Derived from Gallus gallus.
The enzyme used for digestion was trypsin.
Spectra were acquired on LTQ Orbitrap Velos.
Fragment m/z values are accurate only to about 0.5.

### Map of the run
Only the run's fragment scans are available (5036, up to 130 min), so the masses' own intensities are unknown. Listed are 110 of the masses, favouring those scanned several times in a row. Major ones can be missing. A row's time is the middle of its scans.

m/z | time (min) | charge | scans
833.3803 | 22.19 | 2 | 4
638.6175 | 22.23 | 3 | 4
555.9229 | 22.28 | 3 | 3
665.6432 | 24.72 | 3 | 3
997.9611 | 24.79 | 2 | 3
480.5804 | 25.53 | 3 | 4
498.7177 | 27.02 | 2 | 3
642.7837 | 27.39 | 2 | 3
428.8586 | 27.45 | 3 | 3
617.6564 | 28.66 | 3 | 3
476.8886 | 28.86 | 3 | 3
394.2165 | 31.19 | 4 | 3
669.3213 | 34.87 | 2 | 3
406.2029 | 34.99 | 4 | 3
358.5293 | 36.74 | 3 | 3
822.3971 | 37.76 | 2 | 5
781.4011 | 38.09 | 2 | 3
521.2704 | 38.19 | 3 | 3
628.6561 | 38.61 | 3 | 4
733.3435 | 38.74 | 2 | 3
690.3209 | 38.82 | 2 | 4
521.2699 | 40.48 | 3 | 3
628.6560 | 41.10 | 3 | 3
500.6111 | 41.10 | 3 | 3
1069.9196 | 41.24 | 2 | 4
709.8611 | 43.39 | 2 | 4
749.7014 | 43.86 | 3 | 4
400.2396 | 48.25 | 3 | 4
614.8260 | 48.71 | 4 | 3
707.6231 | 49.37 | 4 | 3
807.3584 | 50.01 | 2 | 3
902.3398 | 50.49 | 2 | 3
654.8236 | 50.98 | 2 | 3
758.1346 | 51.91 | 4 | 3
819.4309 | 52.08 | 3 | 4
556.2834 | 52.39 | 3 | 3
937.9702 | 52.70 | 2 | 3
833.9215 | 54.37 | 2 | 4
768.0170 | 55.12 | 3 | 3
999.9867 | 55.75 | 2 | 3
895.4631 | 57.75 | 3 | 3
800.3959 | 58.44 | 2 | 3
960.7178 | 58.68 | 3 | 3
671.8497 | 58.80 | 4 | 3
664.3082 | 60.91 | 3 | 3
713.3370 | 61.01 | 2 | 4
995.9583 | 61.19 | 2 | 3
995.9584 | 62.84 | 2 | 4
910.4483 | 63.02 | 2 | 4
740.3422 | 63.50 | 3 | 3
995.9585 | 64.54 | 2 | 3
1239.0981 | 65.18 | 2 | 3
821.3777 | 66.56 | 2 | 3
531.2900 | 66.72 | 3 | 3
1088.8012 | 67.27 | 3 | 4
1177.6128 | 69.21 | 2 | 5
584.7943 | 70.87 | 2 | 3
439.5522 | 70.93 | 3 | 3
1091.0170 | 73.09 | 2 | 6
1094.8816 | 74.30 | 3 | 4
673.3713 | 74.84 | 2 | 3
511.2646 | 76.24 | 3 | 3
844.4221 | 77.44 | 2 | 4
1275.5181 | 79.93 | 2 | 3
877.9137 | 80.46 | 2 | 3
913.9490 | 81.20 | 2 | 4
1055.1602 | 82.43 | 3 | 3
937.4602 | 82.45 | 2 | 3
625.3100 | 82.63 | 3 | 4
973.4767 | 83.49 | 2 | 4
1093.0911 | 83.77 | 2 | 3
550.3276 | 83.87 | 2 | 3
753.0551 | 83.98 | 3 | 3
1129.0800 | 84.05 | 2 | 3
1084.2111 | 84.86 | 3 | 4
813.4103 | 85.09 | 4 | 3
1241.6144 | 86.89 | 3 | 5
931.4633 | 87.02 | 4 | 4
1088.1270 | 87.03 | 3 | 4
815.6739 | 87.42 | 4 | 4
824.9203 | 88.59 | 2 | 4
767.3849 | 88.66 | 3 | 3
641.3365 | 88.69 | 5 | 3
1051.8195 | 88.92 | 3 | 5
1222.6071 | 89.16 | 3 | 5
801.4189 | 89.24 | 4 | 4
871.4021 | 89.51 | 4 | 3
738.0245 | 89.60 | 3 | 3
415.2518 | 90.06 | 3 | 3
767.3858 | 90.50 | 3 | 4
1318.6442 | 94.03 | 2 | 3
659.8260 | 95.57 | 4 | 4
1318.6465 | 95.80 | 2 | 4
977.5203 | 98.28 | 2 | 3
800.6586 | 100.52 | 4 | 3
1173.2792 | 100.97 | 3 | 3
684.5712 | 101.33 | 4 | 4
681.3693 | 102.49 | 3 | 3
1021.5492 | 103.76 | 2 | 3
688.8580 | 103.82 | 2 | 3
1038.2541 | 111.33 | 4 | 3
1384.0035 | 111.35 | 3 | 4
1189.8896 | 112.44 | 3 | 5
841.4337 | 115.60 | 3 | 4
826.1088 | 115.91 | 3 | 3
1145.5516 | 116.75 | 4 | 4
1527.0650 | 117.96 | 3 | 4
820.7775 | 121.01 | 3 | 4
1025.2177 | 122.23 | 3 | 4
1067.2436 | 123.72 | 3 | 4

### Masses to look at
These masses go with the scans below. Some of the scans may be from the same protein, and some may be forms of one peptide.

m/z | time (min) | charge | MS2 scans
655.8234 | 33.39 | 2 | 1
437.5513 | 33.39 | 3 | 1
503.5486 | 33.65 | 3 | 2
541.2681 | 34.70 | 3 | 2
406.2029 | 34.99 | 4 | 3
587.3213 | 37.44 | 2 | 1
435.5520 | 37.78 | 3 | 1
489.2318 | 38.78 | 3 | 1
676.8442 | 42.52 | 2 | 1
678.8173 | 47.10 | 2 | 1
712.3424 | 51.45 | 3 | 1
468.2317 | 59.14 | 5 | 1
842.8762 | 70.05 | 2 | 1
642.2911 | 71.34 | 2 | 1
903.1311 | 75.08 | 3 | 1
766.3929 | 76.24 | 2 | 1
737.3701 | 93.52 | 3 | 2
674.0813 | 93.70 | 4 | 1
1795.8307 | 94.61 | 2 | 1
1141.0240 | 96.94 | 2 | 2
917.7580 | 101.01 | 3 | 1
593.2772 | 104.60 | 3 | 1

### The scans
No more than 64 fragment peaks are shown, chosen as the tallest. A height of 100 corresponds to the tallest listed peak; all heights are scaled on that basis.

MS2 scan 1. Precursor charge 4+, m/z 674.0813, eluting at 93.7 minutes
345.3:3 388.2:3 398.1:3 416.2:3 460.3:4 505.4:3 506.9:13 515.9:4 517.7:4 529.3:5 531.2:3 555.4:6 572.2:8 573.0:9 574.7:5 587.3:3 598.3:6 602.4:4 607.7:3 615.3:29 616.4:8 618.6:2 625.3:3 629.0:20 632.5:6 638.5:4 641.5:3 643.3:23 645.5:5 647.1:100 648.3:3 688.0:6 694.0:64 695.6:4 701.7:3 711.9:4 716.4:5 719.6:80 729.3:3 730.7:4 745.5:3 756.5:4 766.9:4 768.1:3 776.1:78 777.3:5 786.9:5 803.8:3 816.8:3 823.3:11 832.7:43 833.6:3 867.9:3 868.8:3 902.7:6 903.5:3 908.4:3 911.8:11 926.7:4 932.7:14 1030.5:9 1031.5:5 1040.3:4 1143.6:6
Candidate sequences:
1) NLC(cam)NIPC(cam)SALLSSDITASVNC(cam)AK(cam)K (25%)
2) NLC(cam)NIPC(cam)SALLSSD(cam)ITASVNC(cam)AKK (5%)
Positional isomers that this scan does not fully resolve.
Source protein: Lysozyme C (LYZ, P00698), if the peptide is right
Ion assignments (best match): 388.2 [b3]; 598.3 [b5-NH3]; 615.3 [b5]; 616.4 [b5+i]; 629.0 [b11²⁺]; 694.0 [y19³⁺]; 719.6 [y13²⁺]; 776.1 [y14²⁺]; 832.7 [y15²⁺]; 911.8 [y17²⁺]; 1030.5 [b9]; 1031.5 [b9+i]; 1143.6 [b10]

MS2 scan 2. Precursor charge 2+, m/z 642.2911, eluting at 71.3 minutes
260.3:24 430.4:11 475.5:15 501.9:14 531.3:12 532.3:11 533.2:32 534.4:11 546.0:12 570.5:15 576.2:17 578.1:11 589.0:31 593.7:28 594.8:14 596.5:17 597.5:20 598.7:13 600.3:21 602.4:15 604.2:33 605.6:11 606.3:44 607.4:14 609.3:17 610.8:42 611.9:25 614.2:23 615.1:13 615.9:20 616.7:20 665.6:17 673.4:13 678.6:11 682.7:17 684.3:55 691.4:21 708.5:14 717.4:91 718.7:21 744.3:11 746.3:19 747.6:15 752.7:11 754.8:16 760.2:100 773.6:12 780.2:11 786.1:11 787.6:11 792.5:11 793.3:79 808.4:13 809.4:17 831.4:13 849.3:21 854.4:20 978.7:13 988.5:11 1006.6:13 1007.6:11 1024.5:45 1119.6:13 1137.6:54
Candidate sequences:
1) NTDGSTDYGILQ (99%)
Source protein: Lysozyme C (LYZ, P00698)
Ion assignments: 260.3 [y2]; 430.4 [y4]; 673.4 [b7-H2O]; 691.4 [b7]; 708.5 [y6]; 809.4 [y7]; 854.4 [b8]; 1006.6 [b10-H2O]; 1007.6 [b10-H2O+i]; 1024.5 [b10]; 1119.6 [b11-H2O]; 1137.6 [b11]

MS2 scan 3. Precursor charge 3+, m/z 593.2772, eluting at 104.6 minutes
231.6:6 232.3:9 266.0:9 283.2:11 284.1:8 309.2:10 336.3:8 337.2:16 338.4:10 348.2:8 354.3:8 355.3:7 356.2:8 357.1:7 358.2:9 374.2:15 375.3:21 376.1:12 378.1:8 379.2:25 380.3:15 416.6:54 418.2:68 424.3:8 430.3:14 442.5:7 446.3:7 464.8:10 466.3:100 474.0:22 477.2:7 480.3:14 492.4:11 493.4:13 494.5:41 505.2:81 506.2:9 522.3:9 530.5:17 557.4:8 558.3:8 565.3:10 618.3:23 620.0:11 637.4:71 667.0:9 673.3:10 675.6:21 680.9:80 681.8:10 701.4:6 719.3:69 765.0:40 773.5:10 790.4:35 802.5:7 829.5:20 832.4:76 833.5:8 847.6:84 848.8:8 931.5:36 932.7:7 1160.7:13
Candidate sequences: not identified

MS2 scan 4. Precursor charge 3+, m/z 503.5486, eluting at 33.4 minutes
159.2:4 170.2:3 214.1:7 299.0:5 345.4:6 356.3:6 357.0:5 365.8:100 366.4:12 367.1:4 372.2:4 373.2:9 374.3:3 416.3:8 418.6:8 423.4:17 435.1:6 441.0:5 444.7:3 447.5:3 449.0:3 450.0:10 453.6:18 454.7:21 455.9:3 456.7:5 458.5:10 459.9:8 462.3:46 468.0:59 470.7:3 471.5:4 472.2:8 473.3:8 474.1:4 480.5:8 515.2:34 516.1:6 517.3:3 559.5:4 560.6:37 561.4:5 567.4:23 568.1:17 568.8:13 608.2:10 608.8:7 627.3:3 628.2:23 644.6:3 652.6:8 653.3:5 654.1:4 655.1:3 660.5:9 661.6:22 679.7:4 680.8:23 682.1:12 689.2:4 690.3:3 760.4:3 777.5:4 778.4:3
Candidate sequences: no peptide assigned

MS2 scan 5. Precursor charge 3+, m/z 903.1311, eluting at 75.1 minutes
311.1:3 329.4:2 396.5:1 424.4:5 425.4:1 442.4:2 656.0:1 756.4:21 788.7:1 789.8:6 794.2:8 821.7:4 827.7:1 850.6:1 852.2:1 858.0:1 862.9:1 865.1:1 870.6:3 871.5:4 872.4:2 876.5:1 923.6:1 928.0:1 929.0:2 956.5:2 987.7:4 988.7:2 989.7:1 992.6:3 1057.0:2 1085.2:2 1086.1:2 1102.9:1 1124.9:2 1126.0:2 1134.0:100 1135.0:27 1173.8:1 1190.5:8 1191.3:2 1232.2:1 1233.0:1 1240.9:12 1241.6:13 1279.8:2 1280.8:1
Candidate sequences:
1) VQTLPGQENYPAVHAN(deam)GIQSQVLSR (75%)
2) VQTLPGQENYPAVHANGIQ(deam)SQVLSR (5%)
3) VQTLPGQENYPAVHANGIQSQ(deam)VLSR (5%)
Positional isomers that this scan does not fully resolve.
Source protein: Cochlin (COCH, O42163)
Ion assignments (best match): 424.4 [b4-H2O]; 425.4 [b4-H2O+i]; 442.4 [b4]; 756.4 [y21³⁺]; 789.8 [y15²⁺]; 794.2 [y22³⁺]; 987.7 [y9]; 988.7 [y9+i]; 992.6 [y18²⁺]; 1124.9 [y21-H2O²⁺]; 1134.0 [y21²⁺]; 1190.5 [y22²⁺]; 1240.9 [y23²⁺]

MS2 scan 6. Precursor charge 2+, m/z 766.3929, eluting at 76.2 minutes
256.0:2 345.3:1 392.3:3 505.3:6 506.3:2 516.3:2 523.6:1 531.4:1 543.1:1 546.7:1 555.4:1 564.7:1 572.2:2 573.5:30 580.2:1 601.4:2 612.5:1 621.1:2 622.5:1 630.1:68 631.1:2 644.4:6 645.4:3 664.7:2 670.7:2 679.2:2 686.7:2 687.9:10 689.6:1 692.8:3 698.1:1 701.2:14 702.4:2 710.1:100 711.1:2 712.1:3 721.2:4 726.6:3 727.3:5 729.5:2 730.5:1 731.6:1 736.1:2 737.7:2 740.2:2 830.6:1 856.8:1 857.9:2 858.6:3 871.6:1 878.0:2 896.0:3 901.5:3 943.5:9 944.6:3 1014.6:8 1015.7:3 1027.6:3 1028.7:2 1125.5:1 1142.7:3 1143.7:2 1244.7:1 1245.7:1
Candidate sequences:
1) GTDVQAWIRGC(cam)RL (99%)
Source protein: Lysozyme C (LYZ, P00698)
Ion assignments: 505.3 [y4]; 506.3 [y4+i]; 630.1 [y10²⁺]; 644.4 [y5-NH3]; 645.4 [y5-NH3+i]; 701.2 [b12²⁺]; 740.2 [b7-H2O]; 943.5 [y7-NH3]; 944.6 [y7-NH3+i]; 1014.6 [y8-NH3]; 1015.7 [y8-NH3+i]; 1027.6 [b9]; 1028.7 [b9+i]; 1142.7 [y9-NH3]; 1143.7 [y9-NH3+i]

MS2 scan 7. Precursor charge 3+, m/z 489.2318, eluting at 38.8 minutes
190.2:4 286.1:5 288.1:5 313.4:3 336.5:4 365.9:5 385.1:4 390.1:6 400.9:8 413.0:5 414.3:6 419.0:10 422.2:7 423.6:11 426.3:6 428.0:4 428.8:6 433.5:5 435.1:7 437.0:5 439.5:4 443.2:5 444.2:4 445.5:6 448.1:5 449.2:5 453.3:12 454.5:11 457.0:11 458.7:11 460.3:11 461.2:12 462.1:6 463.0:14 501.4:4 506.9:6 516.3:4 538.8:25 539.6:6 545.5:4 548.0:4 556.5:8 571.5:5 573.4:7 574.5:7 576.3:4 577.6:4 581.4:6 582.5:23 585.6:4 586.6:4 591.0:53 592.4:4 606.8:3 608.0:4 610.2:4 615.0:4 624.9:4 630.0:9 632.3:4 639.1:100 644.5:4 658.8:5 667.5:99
Candidate sequences:
1) HGLDNYRGYSLGN (95%)
Source protein: Lysozyme C (LYZ, P00698)
Ion assignments: 390.1 [y4]; 538.8 [b9²⁺]; 582.5 [b10²⁺]; 610.2 [y6]; 630.0 [b11-H2O²⁺]; 639.1 [b11²⁺]; 667.5 [b12²⁺]

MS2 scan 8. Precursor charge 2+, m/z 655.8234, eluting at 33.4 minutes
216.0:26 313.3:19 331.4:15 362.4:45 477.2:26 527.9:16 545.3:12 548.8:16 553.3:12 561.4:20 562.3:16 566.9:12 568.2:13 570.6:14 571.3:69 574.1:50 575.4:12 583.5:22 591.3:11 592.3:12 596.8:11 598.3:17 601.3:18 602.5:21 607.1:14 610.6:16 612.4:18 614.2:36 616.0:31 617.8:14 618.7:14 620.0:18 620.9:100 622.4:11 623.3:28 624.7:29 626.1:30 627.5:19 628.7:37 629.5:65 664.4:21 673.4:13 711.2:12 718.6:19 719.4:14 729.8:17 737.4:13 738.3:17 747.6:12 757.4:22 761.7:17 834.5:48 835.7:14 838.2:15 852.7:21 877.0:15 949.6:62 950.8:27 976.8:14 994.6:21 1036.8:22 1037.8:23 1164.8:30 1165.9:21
Candidate sequences:
1) GIC(cam)KDFLDSKQ (99%)
Source protein: Cochlin (COCH, O42163)
Ion assignments: 313.3 [b3-H2O]; 331.4 [b3]; 362.4 [y3]; 477.2 [y4]; 627.5 [y10²⁺]; 737.4 [y6]; 834.5 [b7]; 835.7 [b7+i]; 949.6 [b8]; 1164.8 [b10]; 1165.9 [b10+i]

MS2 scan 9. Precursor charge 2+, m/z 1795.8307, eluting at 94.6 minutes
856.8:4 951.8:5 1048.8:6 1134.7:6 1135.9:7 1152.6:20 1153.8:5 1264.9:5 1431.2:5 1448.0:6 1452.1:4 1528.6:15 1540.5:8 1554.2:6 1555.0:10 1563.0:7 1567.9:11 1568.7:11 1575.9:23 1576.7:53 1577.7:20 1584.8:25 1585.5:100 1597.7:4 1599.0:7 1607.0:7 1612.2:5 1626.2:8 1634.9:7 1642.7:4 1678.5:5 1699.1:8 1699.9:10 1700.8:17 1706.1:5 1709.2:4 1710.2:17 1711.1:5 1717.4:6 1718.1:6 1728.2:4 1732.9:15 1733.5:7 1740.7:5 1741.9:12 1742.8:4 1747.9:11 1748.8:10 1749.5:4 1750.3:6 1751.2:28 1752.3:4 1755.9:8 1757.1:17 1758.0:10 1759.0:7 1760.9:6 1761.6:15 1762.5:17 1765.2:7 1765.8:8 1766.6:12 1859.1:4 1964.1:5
Candidate sequences:
1) HGLDNYRGYSLGNWVC(cam)AAKFESNFNTQATNR (90%)
Source protein: Lysozyme C (LYZ, P00698)
Ion assignments: 1134.7 [y10-H2O]; 1152.6 [y10]; 1153.8 [y10+i]; 1575.9 [y27-H2O²⁺]; 1584.8 [y27²⁺]; 1699.1 [y15 or y29²⁺]; 1732.9 [b15]; 1859.1 [y16]; 1964.1 [b17]

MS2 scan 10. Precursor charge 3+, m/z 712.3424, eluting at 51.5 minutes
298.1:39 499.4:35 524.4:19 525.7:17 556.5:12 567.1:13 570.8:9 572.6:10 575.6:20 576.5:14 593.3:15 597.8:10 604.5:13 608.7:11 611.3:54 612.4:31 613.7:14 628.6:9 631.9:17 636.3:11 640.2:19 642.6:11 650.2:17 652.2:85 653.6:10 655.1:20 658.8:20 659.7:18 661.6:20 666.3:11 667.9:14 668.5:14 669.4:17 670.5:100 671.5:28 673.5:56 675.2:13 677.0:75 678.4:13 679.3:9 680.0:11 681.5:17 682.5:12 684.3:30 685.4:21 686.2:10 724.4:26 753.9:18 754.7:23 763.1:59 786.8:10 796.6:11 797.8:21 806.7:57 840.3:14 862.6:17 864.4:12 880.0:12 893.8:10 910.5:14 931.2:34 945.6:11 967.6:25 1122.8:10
Candidate sequences:
1) NIRYM(ox)SGGTATGDAISFTTR (75%)
Source protein: Cochlin (COCH, O42163), if the peptide is right
Ion assignments: 524.4 [y4]; 611.3 [y5]; 724.4 [y6]; 763.1 [b15²⁺]; 806.7 [b16²⁺]; 880.0 [b17²⁺]; 910.5 [y8]; 967.6 [y9]

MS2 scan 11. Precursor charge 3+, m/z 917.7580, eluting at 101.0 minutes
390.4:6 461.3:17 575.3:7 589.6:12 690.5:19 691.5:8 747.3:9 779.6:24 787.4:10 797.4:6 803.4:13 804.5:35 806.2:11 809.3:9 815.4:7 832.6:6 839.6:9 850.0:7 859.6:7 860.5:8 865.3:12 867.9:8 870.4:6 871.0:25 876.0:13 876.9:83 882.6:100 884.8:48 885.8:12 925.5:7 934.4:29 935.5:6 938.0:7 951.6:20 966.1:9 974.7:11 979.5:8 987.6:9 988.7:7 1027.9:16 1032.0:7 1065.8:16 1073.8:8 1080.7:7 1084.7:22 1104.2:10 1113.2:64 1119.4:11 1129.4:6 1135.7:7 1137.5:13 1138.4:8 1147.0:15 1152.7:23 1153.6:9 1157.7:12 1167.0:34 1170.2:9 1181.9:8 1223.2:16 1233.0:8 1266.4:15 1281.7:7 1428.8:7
Candidate sequences:
1) GYSLGNW(ox)VC(cam)AAKFESNFNTQATNR (50%)
Source protein: Lysozyme C (LYZ, P00698), if the peptide is right
Ion assignments: 390.4 [y3]; 461.3 [y4]; 575.3 [b6-NH3]; 589.6 [y5]; 690.5 [y6]; 691.5 [y6+i]; 804.5 [y7]; 850.0 [y15²⁺]; 951.6 [y8]; 974.7 [b17²⁺]; 979.5 [y17²⁺]; 1065.8 [y9]; 1080.7 [y18²⁺]; 1135.7 [y10-NH3]; 1152.7 [y10]; 1153.6 [y10+i]; 1181.9 [b21²⁺]; 1266.4 [y22²⁺]; 1281.7 [y11]; 1428.8 [y12]

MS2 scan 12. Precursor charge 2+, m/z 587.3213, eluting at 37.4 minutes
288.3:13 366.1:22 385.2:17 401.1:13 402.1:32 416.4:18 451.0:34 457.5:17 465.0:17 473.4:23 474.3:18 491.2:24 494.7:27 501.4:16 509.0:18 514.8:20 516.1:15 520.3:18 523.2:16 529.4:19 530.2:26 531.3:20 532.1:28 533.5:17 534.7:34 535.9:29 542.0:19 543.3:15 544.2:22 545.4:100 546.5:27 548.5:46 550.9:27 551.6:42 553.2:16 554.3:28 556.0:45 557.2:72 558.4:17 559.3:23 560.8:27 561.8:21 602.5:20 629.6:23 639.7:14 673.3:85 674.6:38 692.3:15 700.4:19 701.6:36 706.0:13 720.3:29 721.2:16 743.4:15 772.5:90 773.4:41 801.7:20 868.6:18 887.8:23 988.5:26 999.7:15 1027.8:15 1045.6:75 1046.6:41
Candidate sequences:
1) KGTDVQAWIR (99%)
Source protein: Lysozyme C (LYZ, P00698)
Ion assignments: 288.3 [y2]; 385.2 [b4-NH3]; 402.1 [b4]; 474.3 [y3]; 545.4 [y4]; 546.5 [y4+i]; 673.3 [y5]; 700.4 [b7]; 772.5 [y6]; 773.4 [y6+i]; 988.5 [y8]; 1045.6 [y9]; 1046.6 [y9+i]

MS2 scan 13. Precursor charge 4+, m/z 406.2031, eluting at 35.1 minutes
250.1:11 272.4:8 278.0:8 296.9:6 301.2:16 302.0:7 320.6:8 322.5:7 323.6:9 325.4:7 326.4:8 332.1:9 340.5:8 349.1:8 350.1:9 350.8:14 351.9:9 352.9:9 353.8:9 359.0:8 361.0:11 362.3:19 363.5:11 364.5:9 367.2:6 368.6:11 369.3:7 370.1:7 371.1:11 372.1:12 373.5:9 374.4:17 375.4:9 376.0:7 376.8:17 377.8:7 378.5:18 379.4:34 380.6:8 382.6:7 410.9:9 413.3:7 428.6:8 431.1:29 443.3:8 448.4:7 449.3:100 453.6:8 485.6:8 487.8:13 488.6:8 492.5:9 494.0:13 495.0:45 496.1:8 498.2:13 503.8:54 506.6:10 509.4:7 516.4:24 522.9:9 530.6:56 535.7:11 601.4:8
Candidate sequences:
1) NYDRVNC(cam)VGLFHK (98%)
Source protein: Chicken beta-microseminoprotein-like 3 (A0A8M0FGD4)
Ion assignments: 250.1 [a2]; 278.0 [b2]; 350.8 [y6²⁺]; 431.1 [y7²⁺ or y3]; 449.3 [y11³⁺]; 487.8 [y8²⁺]; 601.4 [y5]

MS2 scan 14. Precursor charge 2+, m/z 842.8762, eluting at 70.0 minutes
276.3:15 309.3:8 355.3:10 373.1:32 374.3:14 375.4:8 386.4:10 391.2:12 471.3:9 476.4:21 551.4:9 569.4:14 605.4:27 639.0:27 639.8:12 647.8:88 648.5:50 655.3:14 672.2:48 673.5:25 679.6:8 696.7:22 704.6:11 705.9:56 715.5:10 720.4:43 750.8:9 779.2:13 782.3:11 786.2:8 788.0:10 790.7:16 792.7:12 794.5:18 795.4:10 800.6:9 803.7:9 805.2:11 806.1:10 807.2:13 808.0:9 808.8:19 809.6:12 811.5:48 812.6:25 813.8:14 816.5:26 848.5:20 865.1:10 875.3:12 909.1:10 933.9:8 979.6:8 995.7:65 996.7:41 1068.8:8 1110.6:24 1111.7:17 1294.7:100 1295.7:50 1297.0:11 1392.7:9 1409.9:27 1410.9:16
Candidate sequences:
1) QFDPSDFQDETVTR (99%)
Source protein: Angiotensin-converting enzyme (ACE, Q10751)
Ion assignments: 276.3 [b2 or y2]; 373.1 [b3-H2O]; 391.2 [b3]; 471.3 [b4-NH3]; 476.4 [y4]; 605.4 [y5]; 647.8 [y11²⁺]; 672.2 [b6-H2O]; 673.5 [b6-NH3]; 720.4 [y6]; 779.2 [y13²⁺]; 848.5 [y7]; 995.7 [y8]; 996.7 [y8+i]; 1110.6 [y9]; 1111.7 [y9+i]; 1294.7 [y11]; 1295.7 [y11+i]; 1392.7 [b12-NH3 or y12-NH3]; 1409.9 [y12 or b12]

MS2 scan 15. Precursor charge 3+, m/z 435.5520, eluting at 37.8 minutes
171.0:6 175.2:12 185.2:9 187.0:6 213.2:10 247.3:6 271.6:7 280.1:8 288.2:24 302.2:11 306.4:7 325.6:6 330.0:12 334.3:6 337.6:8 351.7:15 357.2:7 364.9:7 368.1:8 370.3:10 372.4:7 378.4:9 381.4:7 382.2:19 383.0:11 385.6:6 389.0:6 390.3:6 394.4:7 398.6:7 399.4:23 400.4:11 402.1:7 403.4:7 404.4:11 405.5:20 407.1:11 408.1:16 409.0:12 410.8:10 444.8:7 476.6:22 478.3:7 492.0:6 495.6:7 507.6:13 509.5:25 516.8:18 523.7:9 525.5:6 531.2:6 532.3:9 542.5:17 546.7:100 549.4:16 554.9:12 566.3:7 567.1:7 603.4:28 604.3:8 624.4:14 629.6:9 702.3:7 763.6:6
Candidate sequences:
1) KLDGQC(cam)WEIR (99%)
Source protein: Complement C8 gamma chain (C8G, A0A8V1AKH4)
Ion assignments: 175.2 [y1]; 288.2 [y2]; 302.2 [y4²⁺]; 351.7 [b6²⁺]; 357.2 [b3]; 382.2 [y5²⁺]; 399.4 [y3-H2O]; 444.8 [b7²⁺]; 509.5 [b8²⁺]; 532.3 [y8²⁺]; 542.5 [b5]; 603.4 [y4]; 604.3 [y4+i]; 702.3 [b6]; 763.6 [y5]

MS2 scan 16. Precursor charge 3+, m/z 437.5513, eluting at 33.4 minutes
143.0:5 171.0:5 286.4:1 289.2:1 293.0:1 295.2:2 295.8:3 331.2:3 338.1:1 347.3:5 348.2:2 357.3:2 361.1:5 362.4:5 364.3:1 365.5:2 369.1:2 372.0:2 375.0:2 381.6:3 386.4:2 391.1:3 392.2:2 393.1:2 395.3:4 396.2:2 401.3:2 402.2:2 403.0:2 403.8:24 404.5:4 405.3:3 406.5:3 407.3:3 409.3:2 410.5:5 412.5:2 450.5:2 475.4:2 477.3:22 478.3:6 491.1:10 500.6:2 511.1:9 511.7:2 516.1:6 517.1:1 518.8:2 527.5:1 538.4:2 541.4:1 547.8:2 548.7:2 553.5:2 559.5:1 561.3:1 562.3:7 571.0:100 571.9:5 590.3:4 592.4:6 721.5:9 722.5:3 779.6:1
Same neutral mass as scan 8, in a different charge state and at about the same time. Recurring here: that scan's b3, y3 and y4.
Candidate sequences:
1) GIC(cam)KDFLDSKQ (99%)
Source protein: Cochlin (COCH, O42163)
Ion assignments: 295.8 [y5²⁺]; 331.2 [b3]; 362.4 [y3]; 475.4 [b8²⁺]; 477.3 [y4]; 478.3 [y4+i]; 491.1 [y8²⁺]; 571.0 [y9²⁺]; 590.3 [y5]; 721.5 [b6]; 722.5 [b6+i]

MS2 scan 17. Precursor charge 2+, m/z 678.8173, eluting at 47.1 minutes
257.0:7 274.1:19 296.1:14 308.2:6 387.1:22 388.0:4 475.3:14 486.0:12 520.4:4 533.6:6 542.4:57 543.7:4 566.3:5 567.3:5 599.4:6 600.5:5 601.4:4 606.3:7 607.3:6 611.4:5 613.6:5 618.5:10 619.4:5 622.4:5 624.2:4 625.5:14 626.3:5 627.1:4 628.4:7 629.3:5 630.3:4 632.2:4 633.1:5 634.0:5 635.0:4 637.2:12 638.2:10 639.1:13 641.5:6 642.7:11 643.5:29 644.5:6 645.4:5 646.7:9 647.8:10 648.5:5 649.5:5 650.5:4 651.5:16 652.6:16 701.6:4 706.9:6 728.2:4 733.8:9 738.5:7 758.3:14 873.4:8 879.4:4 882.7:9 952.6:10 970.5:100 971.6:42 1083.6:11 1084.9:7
Candidate sequences:
1) LC(cam)LPDGPEPC(cam)AK (99%)
Source protein: Uromodulin (UMOD, A0A8V0ZX78)
Ion assignments: 274.1 [b2]; 387.1 [b3]; 388.0 [b3+i]; 475.3 [y4]; 486.0 [y9²⁺]; 542.4 [y10²⁺]; 599.4 [b5]; 622.4 [y11²⁺]; 628.4 [a6]; 758.3 [y7]; 873.4 [y8]; 882.7 [b8]; 970.5 [y9]; 971.6 [y9+i]; 1083.6 [y10]

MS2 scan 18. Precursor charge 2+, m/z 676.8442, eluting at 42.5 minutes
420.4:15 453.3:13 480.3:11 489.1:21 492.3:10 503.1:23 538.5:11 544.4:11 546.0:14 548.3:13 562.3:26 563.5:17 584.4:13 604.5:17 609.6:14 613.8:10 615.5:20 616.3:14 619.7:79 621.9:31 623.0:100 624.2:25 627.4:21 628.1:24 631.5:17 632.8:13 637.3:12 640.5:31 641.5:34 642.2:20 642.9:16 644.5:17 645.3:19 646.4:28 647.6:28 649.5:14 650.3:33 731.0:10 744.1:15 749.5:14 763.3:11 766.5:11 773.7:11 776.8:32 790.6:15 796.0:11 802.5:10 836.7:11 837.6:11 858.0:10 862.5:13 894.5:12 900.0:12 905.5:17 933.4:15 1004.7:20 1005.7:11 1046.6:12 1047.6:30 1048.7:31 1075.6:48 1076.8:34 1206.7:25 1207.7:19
Candidate sequences:
1) VFGRC(cam)ELAAAMK (90%)
Source protein: Lysozyme C (LYZ, P00698)
Ion assignments: 420.4 [y4]; 604.5 [y6]; 627.4 [y11²⁺]; 749.5 [b6]; 862.5 [b7]; 933.4 [b8]; 1004.7 [b9]; 1005.7 [b9+i]; 1075.6 [b10]; 1076.8 [b10+i]; 1206.7 [b11]; 1207.7 [b11+i]

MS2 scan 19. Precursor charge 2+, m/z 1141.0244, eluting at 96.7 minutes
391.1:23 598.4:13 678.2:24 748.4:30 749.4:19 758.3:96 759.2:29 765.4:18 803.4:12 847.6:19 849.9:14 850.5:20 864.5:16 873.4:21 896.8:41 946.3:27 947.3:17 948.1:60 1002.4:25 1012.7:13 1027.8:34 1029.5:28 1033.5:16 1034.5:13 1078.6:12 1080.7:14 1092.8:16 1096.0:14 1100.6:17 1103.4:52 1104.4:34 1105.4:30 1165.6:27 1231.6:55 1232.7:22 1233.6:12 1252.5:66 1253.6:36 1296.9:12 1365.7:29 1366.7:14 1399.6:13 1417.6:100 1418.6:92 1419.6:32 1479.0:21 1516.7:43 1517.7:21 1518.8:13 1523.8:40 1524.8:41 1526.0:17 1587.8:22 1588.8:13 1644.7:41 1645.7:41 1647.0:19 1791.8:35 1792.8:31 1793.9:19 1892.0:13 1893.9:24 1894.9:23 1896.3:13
Candidate sequences:
1) NLYVFGAVWKTEDC(cam)YQC(cam)K (99%)
Source protein: Chicken beta-microseminoprotein-like 3 (A0A8M0FGD4)
Ion assignments: 598.4 [y4]; 748.4 [b7-NH3]; 749.4 [b7-NH3+i]; 758.3 [y5]; 759.2 [y5+i]; 765.4 [b7]; 847.6 [b8-NH3]; 864.5 [b8]; 873.4 [y6]; 896.8 [y14²⁺]; 1002.4 [y7]; 1027.8 [y16²⁺]; 1033.5 [b9-NH3]; 1034.5 [b9-NH3+i]; 1103.4 [y8]; 1104.4 [y8+i]; 1231.6 [y9]; 1232.7 [y9+i]; 1399.6 [y10-H2O]; 1417.6 [y10]; 1418.6 [y10+i]; 1516.7 [y11]; 1517.7 [y11+i]; 1523.8 [b13]; 1524.8 [b13+i]; 1587.8 [y12]; 1588.8 [y12+i]; 1644.7 [y13]; 1645.7 [y13+i]; 1791.8 [y14]; 1792.8 [y14+i]

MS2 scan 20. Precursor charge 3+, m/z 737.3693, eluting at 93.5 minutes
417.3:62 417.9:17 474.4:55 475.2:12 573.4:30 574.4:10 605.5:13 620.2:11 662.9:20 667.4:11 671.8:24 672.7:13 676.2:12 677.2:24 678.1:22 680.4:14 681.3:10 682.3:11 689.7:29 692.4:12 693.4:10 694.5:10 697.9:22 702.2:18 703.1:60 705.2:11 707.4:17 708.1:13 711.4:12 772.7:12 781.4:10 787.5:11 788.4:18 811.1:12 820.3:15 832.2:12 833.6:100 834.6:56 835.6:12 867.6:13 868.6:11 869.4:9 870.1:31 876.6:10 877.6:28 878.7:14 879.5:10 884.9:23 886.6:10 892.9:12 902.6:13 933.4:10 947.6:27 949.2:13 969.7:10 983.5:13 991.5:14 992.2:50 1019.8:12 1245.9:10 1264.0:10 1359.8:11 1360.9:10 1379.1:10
Candidate sequences:
1) EVDVEKVSTFENPYVDAIR (90%)
Source protein: Guanine nucleotide-binding protein subunit alpha (GNAQ, Q5F3B5)
Ion assignments: 417.3 [y7²⁺]; 474.4 [y4]; 475.2 [y4+i]; 573.4 [y5]; 574.4 [y5+i]; 662.9 [y11²⁺]; 689.7 [b12²⁺]; 781.4 [b7-H2O]; 820.3 [y14²⁺]; 833.6 [y7]; 834.6 [y7+i]; 884.9 [y15²⁺]; 886.6 [b8]; 947.6 [y8]; 991.5 [y17²⁺]

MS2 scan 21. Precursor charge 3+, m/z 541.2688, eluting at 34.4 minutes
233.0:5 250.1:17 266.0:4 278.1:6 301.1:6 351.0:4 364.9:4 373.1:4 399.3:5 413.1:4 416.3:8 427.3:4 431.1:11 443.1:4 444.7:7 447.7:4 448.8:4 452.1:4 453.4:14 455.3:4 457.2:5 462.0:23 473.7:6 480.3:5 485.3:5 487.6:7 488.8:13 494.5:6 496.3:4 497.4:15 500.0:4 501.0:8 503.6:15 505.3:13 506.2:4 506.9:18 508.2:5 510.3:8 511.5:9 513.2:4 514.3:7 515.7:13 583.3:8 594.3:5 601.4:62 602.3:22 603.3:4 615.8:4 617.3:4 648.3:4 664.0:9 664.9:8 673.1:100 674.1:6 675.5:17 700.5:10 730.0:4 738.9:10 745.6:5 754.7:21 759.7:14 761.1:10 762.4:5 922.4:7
The same neutral mass as scan 13, at another charge. Recurring here: that scan's b2, y5 and y6²⁺.
Candidate sequences:
1) NYDRVNC(cam)VGLFHK (99%)
Source protein: Chicken beta-microseminoprotein-like 3 (A0A8M0FGD4)
Ion assignments: 250.1 [a2]; 278.1 [b2]; 351.0 [y6²⁺]; 431.1 [y3 or y7²⁺]; 462.0 [b7²⁺]; 503.6 [y12³⁺]; 511.5 [b8²⁺]; 601.4 [y5]; 602.3 [y5+i]; 648.3 [b5]; 664.0 [y11-H2O²⁺]; 673.1 [y11²⁺]; 700.5 [y6]; 754.7 [y12²⁺]; 762.4 [b6]; 922.4 [b7]

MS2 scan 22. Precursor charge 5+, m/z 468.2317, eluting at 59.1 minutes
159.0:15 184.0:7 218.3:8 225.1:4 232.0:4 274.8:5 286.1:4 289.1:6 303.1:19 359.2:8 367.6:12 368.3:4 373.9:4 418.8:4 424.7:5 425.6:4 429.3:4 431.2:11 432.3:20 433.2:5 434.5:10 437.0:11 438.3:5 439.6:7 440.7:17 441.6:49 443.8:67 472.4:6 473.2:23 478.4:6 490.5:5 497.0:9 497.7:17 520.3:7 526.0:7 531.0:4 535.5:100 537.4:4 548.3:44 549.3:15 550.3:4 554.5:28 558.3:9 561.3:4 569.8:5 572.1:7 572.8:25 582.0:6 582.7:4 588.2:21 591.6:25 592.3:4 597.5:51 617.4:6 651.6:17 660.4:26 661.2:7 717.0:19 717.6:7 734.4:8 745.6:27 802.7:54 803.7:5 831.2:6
Candidate sequences:
1) RHGLDNYRGYSLGNWVC(cam)AAK (99%)
Source protein: Lysozyme C (LYZ, P00698)
Ion assignments: 159.0 [immonium W]; 289.1 [y3]; 367.6 [y6²⁺]; 431.2 [y4-H2O]; 432.3 [y4-NH3]; 433.2 [y4-NH3+i]; 440.7 [b11³⁺]; 535.5 [b9²⁺ or b14³⁺]; 548.3 [y5]; 549.3 [y5+i]; 561.3 [b5-H2O]; 597.5 [b15³⁺]; 651.6 [b11-H2O²⁺]; 660.4 [b11²⁺]; 717.0 [b12²⁺]; 734.4 [y6]; 745.6 [b13²⁺]; 802.7 [b14²⁺]

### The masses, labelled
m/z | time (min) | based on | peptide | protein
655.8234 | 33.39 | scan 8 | GIC(cam)KDFLDSKQ | COCH
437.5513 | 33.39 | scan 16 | GIC(cam)KDFLDSKQ | COCH
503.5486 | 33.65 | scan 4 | unknown | -
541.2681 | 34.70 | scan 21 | NYDRVNC(cam)VGLFHK | Chicken beta-microseminoprotein-like 3 (A0A8M0FGD4)
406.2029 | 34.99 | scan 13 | NYDRVNC(cam)VGLFHK | Chicken beta-microseminoprotein-like 3 (A0A8M0FGD4)
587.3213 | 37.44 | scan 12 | KGTDVQAWIR | LYZ
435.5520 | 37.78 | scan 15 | KLDGQC(cam)WEIR | C8G
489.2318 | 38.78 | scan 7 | HGLDNYRGYSLGN | LYZ
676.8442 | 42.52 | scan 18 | VFGRC(cam)ELAAAMK | LYZ
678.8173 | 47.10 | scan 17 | LC(cam)LPDGPEPC(cam)AK | UMOD
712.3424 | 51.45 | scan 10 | NIRYM(ox)SGGTATGDAISFTTR (uncertain) | COCH, if the peptide is right
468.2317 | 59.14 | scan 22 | RHGLDNYRGYSLGNWVC(cam)AAK | LYZ
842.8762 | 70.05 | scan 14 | QFDPSDFQDETVTR | ACE
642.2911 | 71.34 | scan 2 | NTDGSTDYGILQ | LYZ
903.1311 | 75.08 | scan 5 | VQTLPGQENYPAVHAN(deam)GIQSQVLSR (site uncertain) | COCH
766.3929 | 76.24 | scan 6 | GTDVQAWIRGC(cam)RL | LYZ
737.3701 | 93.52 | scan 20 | EVDVEKVSTFENPYVDAIR | GNAQ
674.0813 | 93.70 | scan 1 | NLC(cam)NIPC(cam)SALLSSDITASVNC(cam)AK(cam)K (only a guess) | LYZ, if the peptide is right
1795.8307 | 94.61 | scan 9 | HGLDNYRGYSLGNWVC(cam)AAKFESNFNTQATNR | LYZ
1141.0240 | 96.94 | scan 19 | NLYVFGAVWKTEDC(cam)YQC(cam)K | Chicken beta-microseminoprotein-like 3 (A0A8M0FGD4)
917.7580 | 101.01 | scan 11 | GYSLGNW(ox)VC(cam)AAKFESNFNTQATNR (only a guess) | LYZ, if the peptide is right
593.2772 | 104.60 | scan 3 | unknown | -

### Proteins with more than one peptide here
- Scans 2, 6, 7, 9, 12, 18 and 22: 7 peptides of Lysozyme C (LYZ, P00698). These scans cover residues 20-75 and 134-147 of its 147 residues. Scans 1 and 11 may belong here too.
- Scans 5, 8 and 16: 2 peptides of Cochlin (COCH, O42163). These scans cover residues 88-112 and 537-547 of its 547 residues. Scan 10 may belong here too.
- Scans 13, 19 and 21: 2 peptides of Chicken beta-microseminoprotein-like 3 (A0A8M0FGD4). These scans cover residues 17-34 and 51-63 of its 87 residues.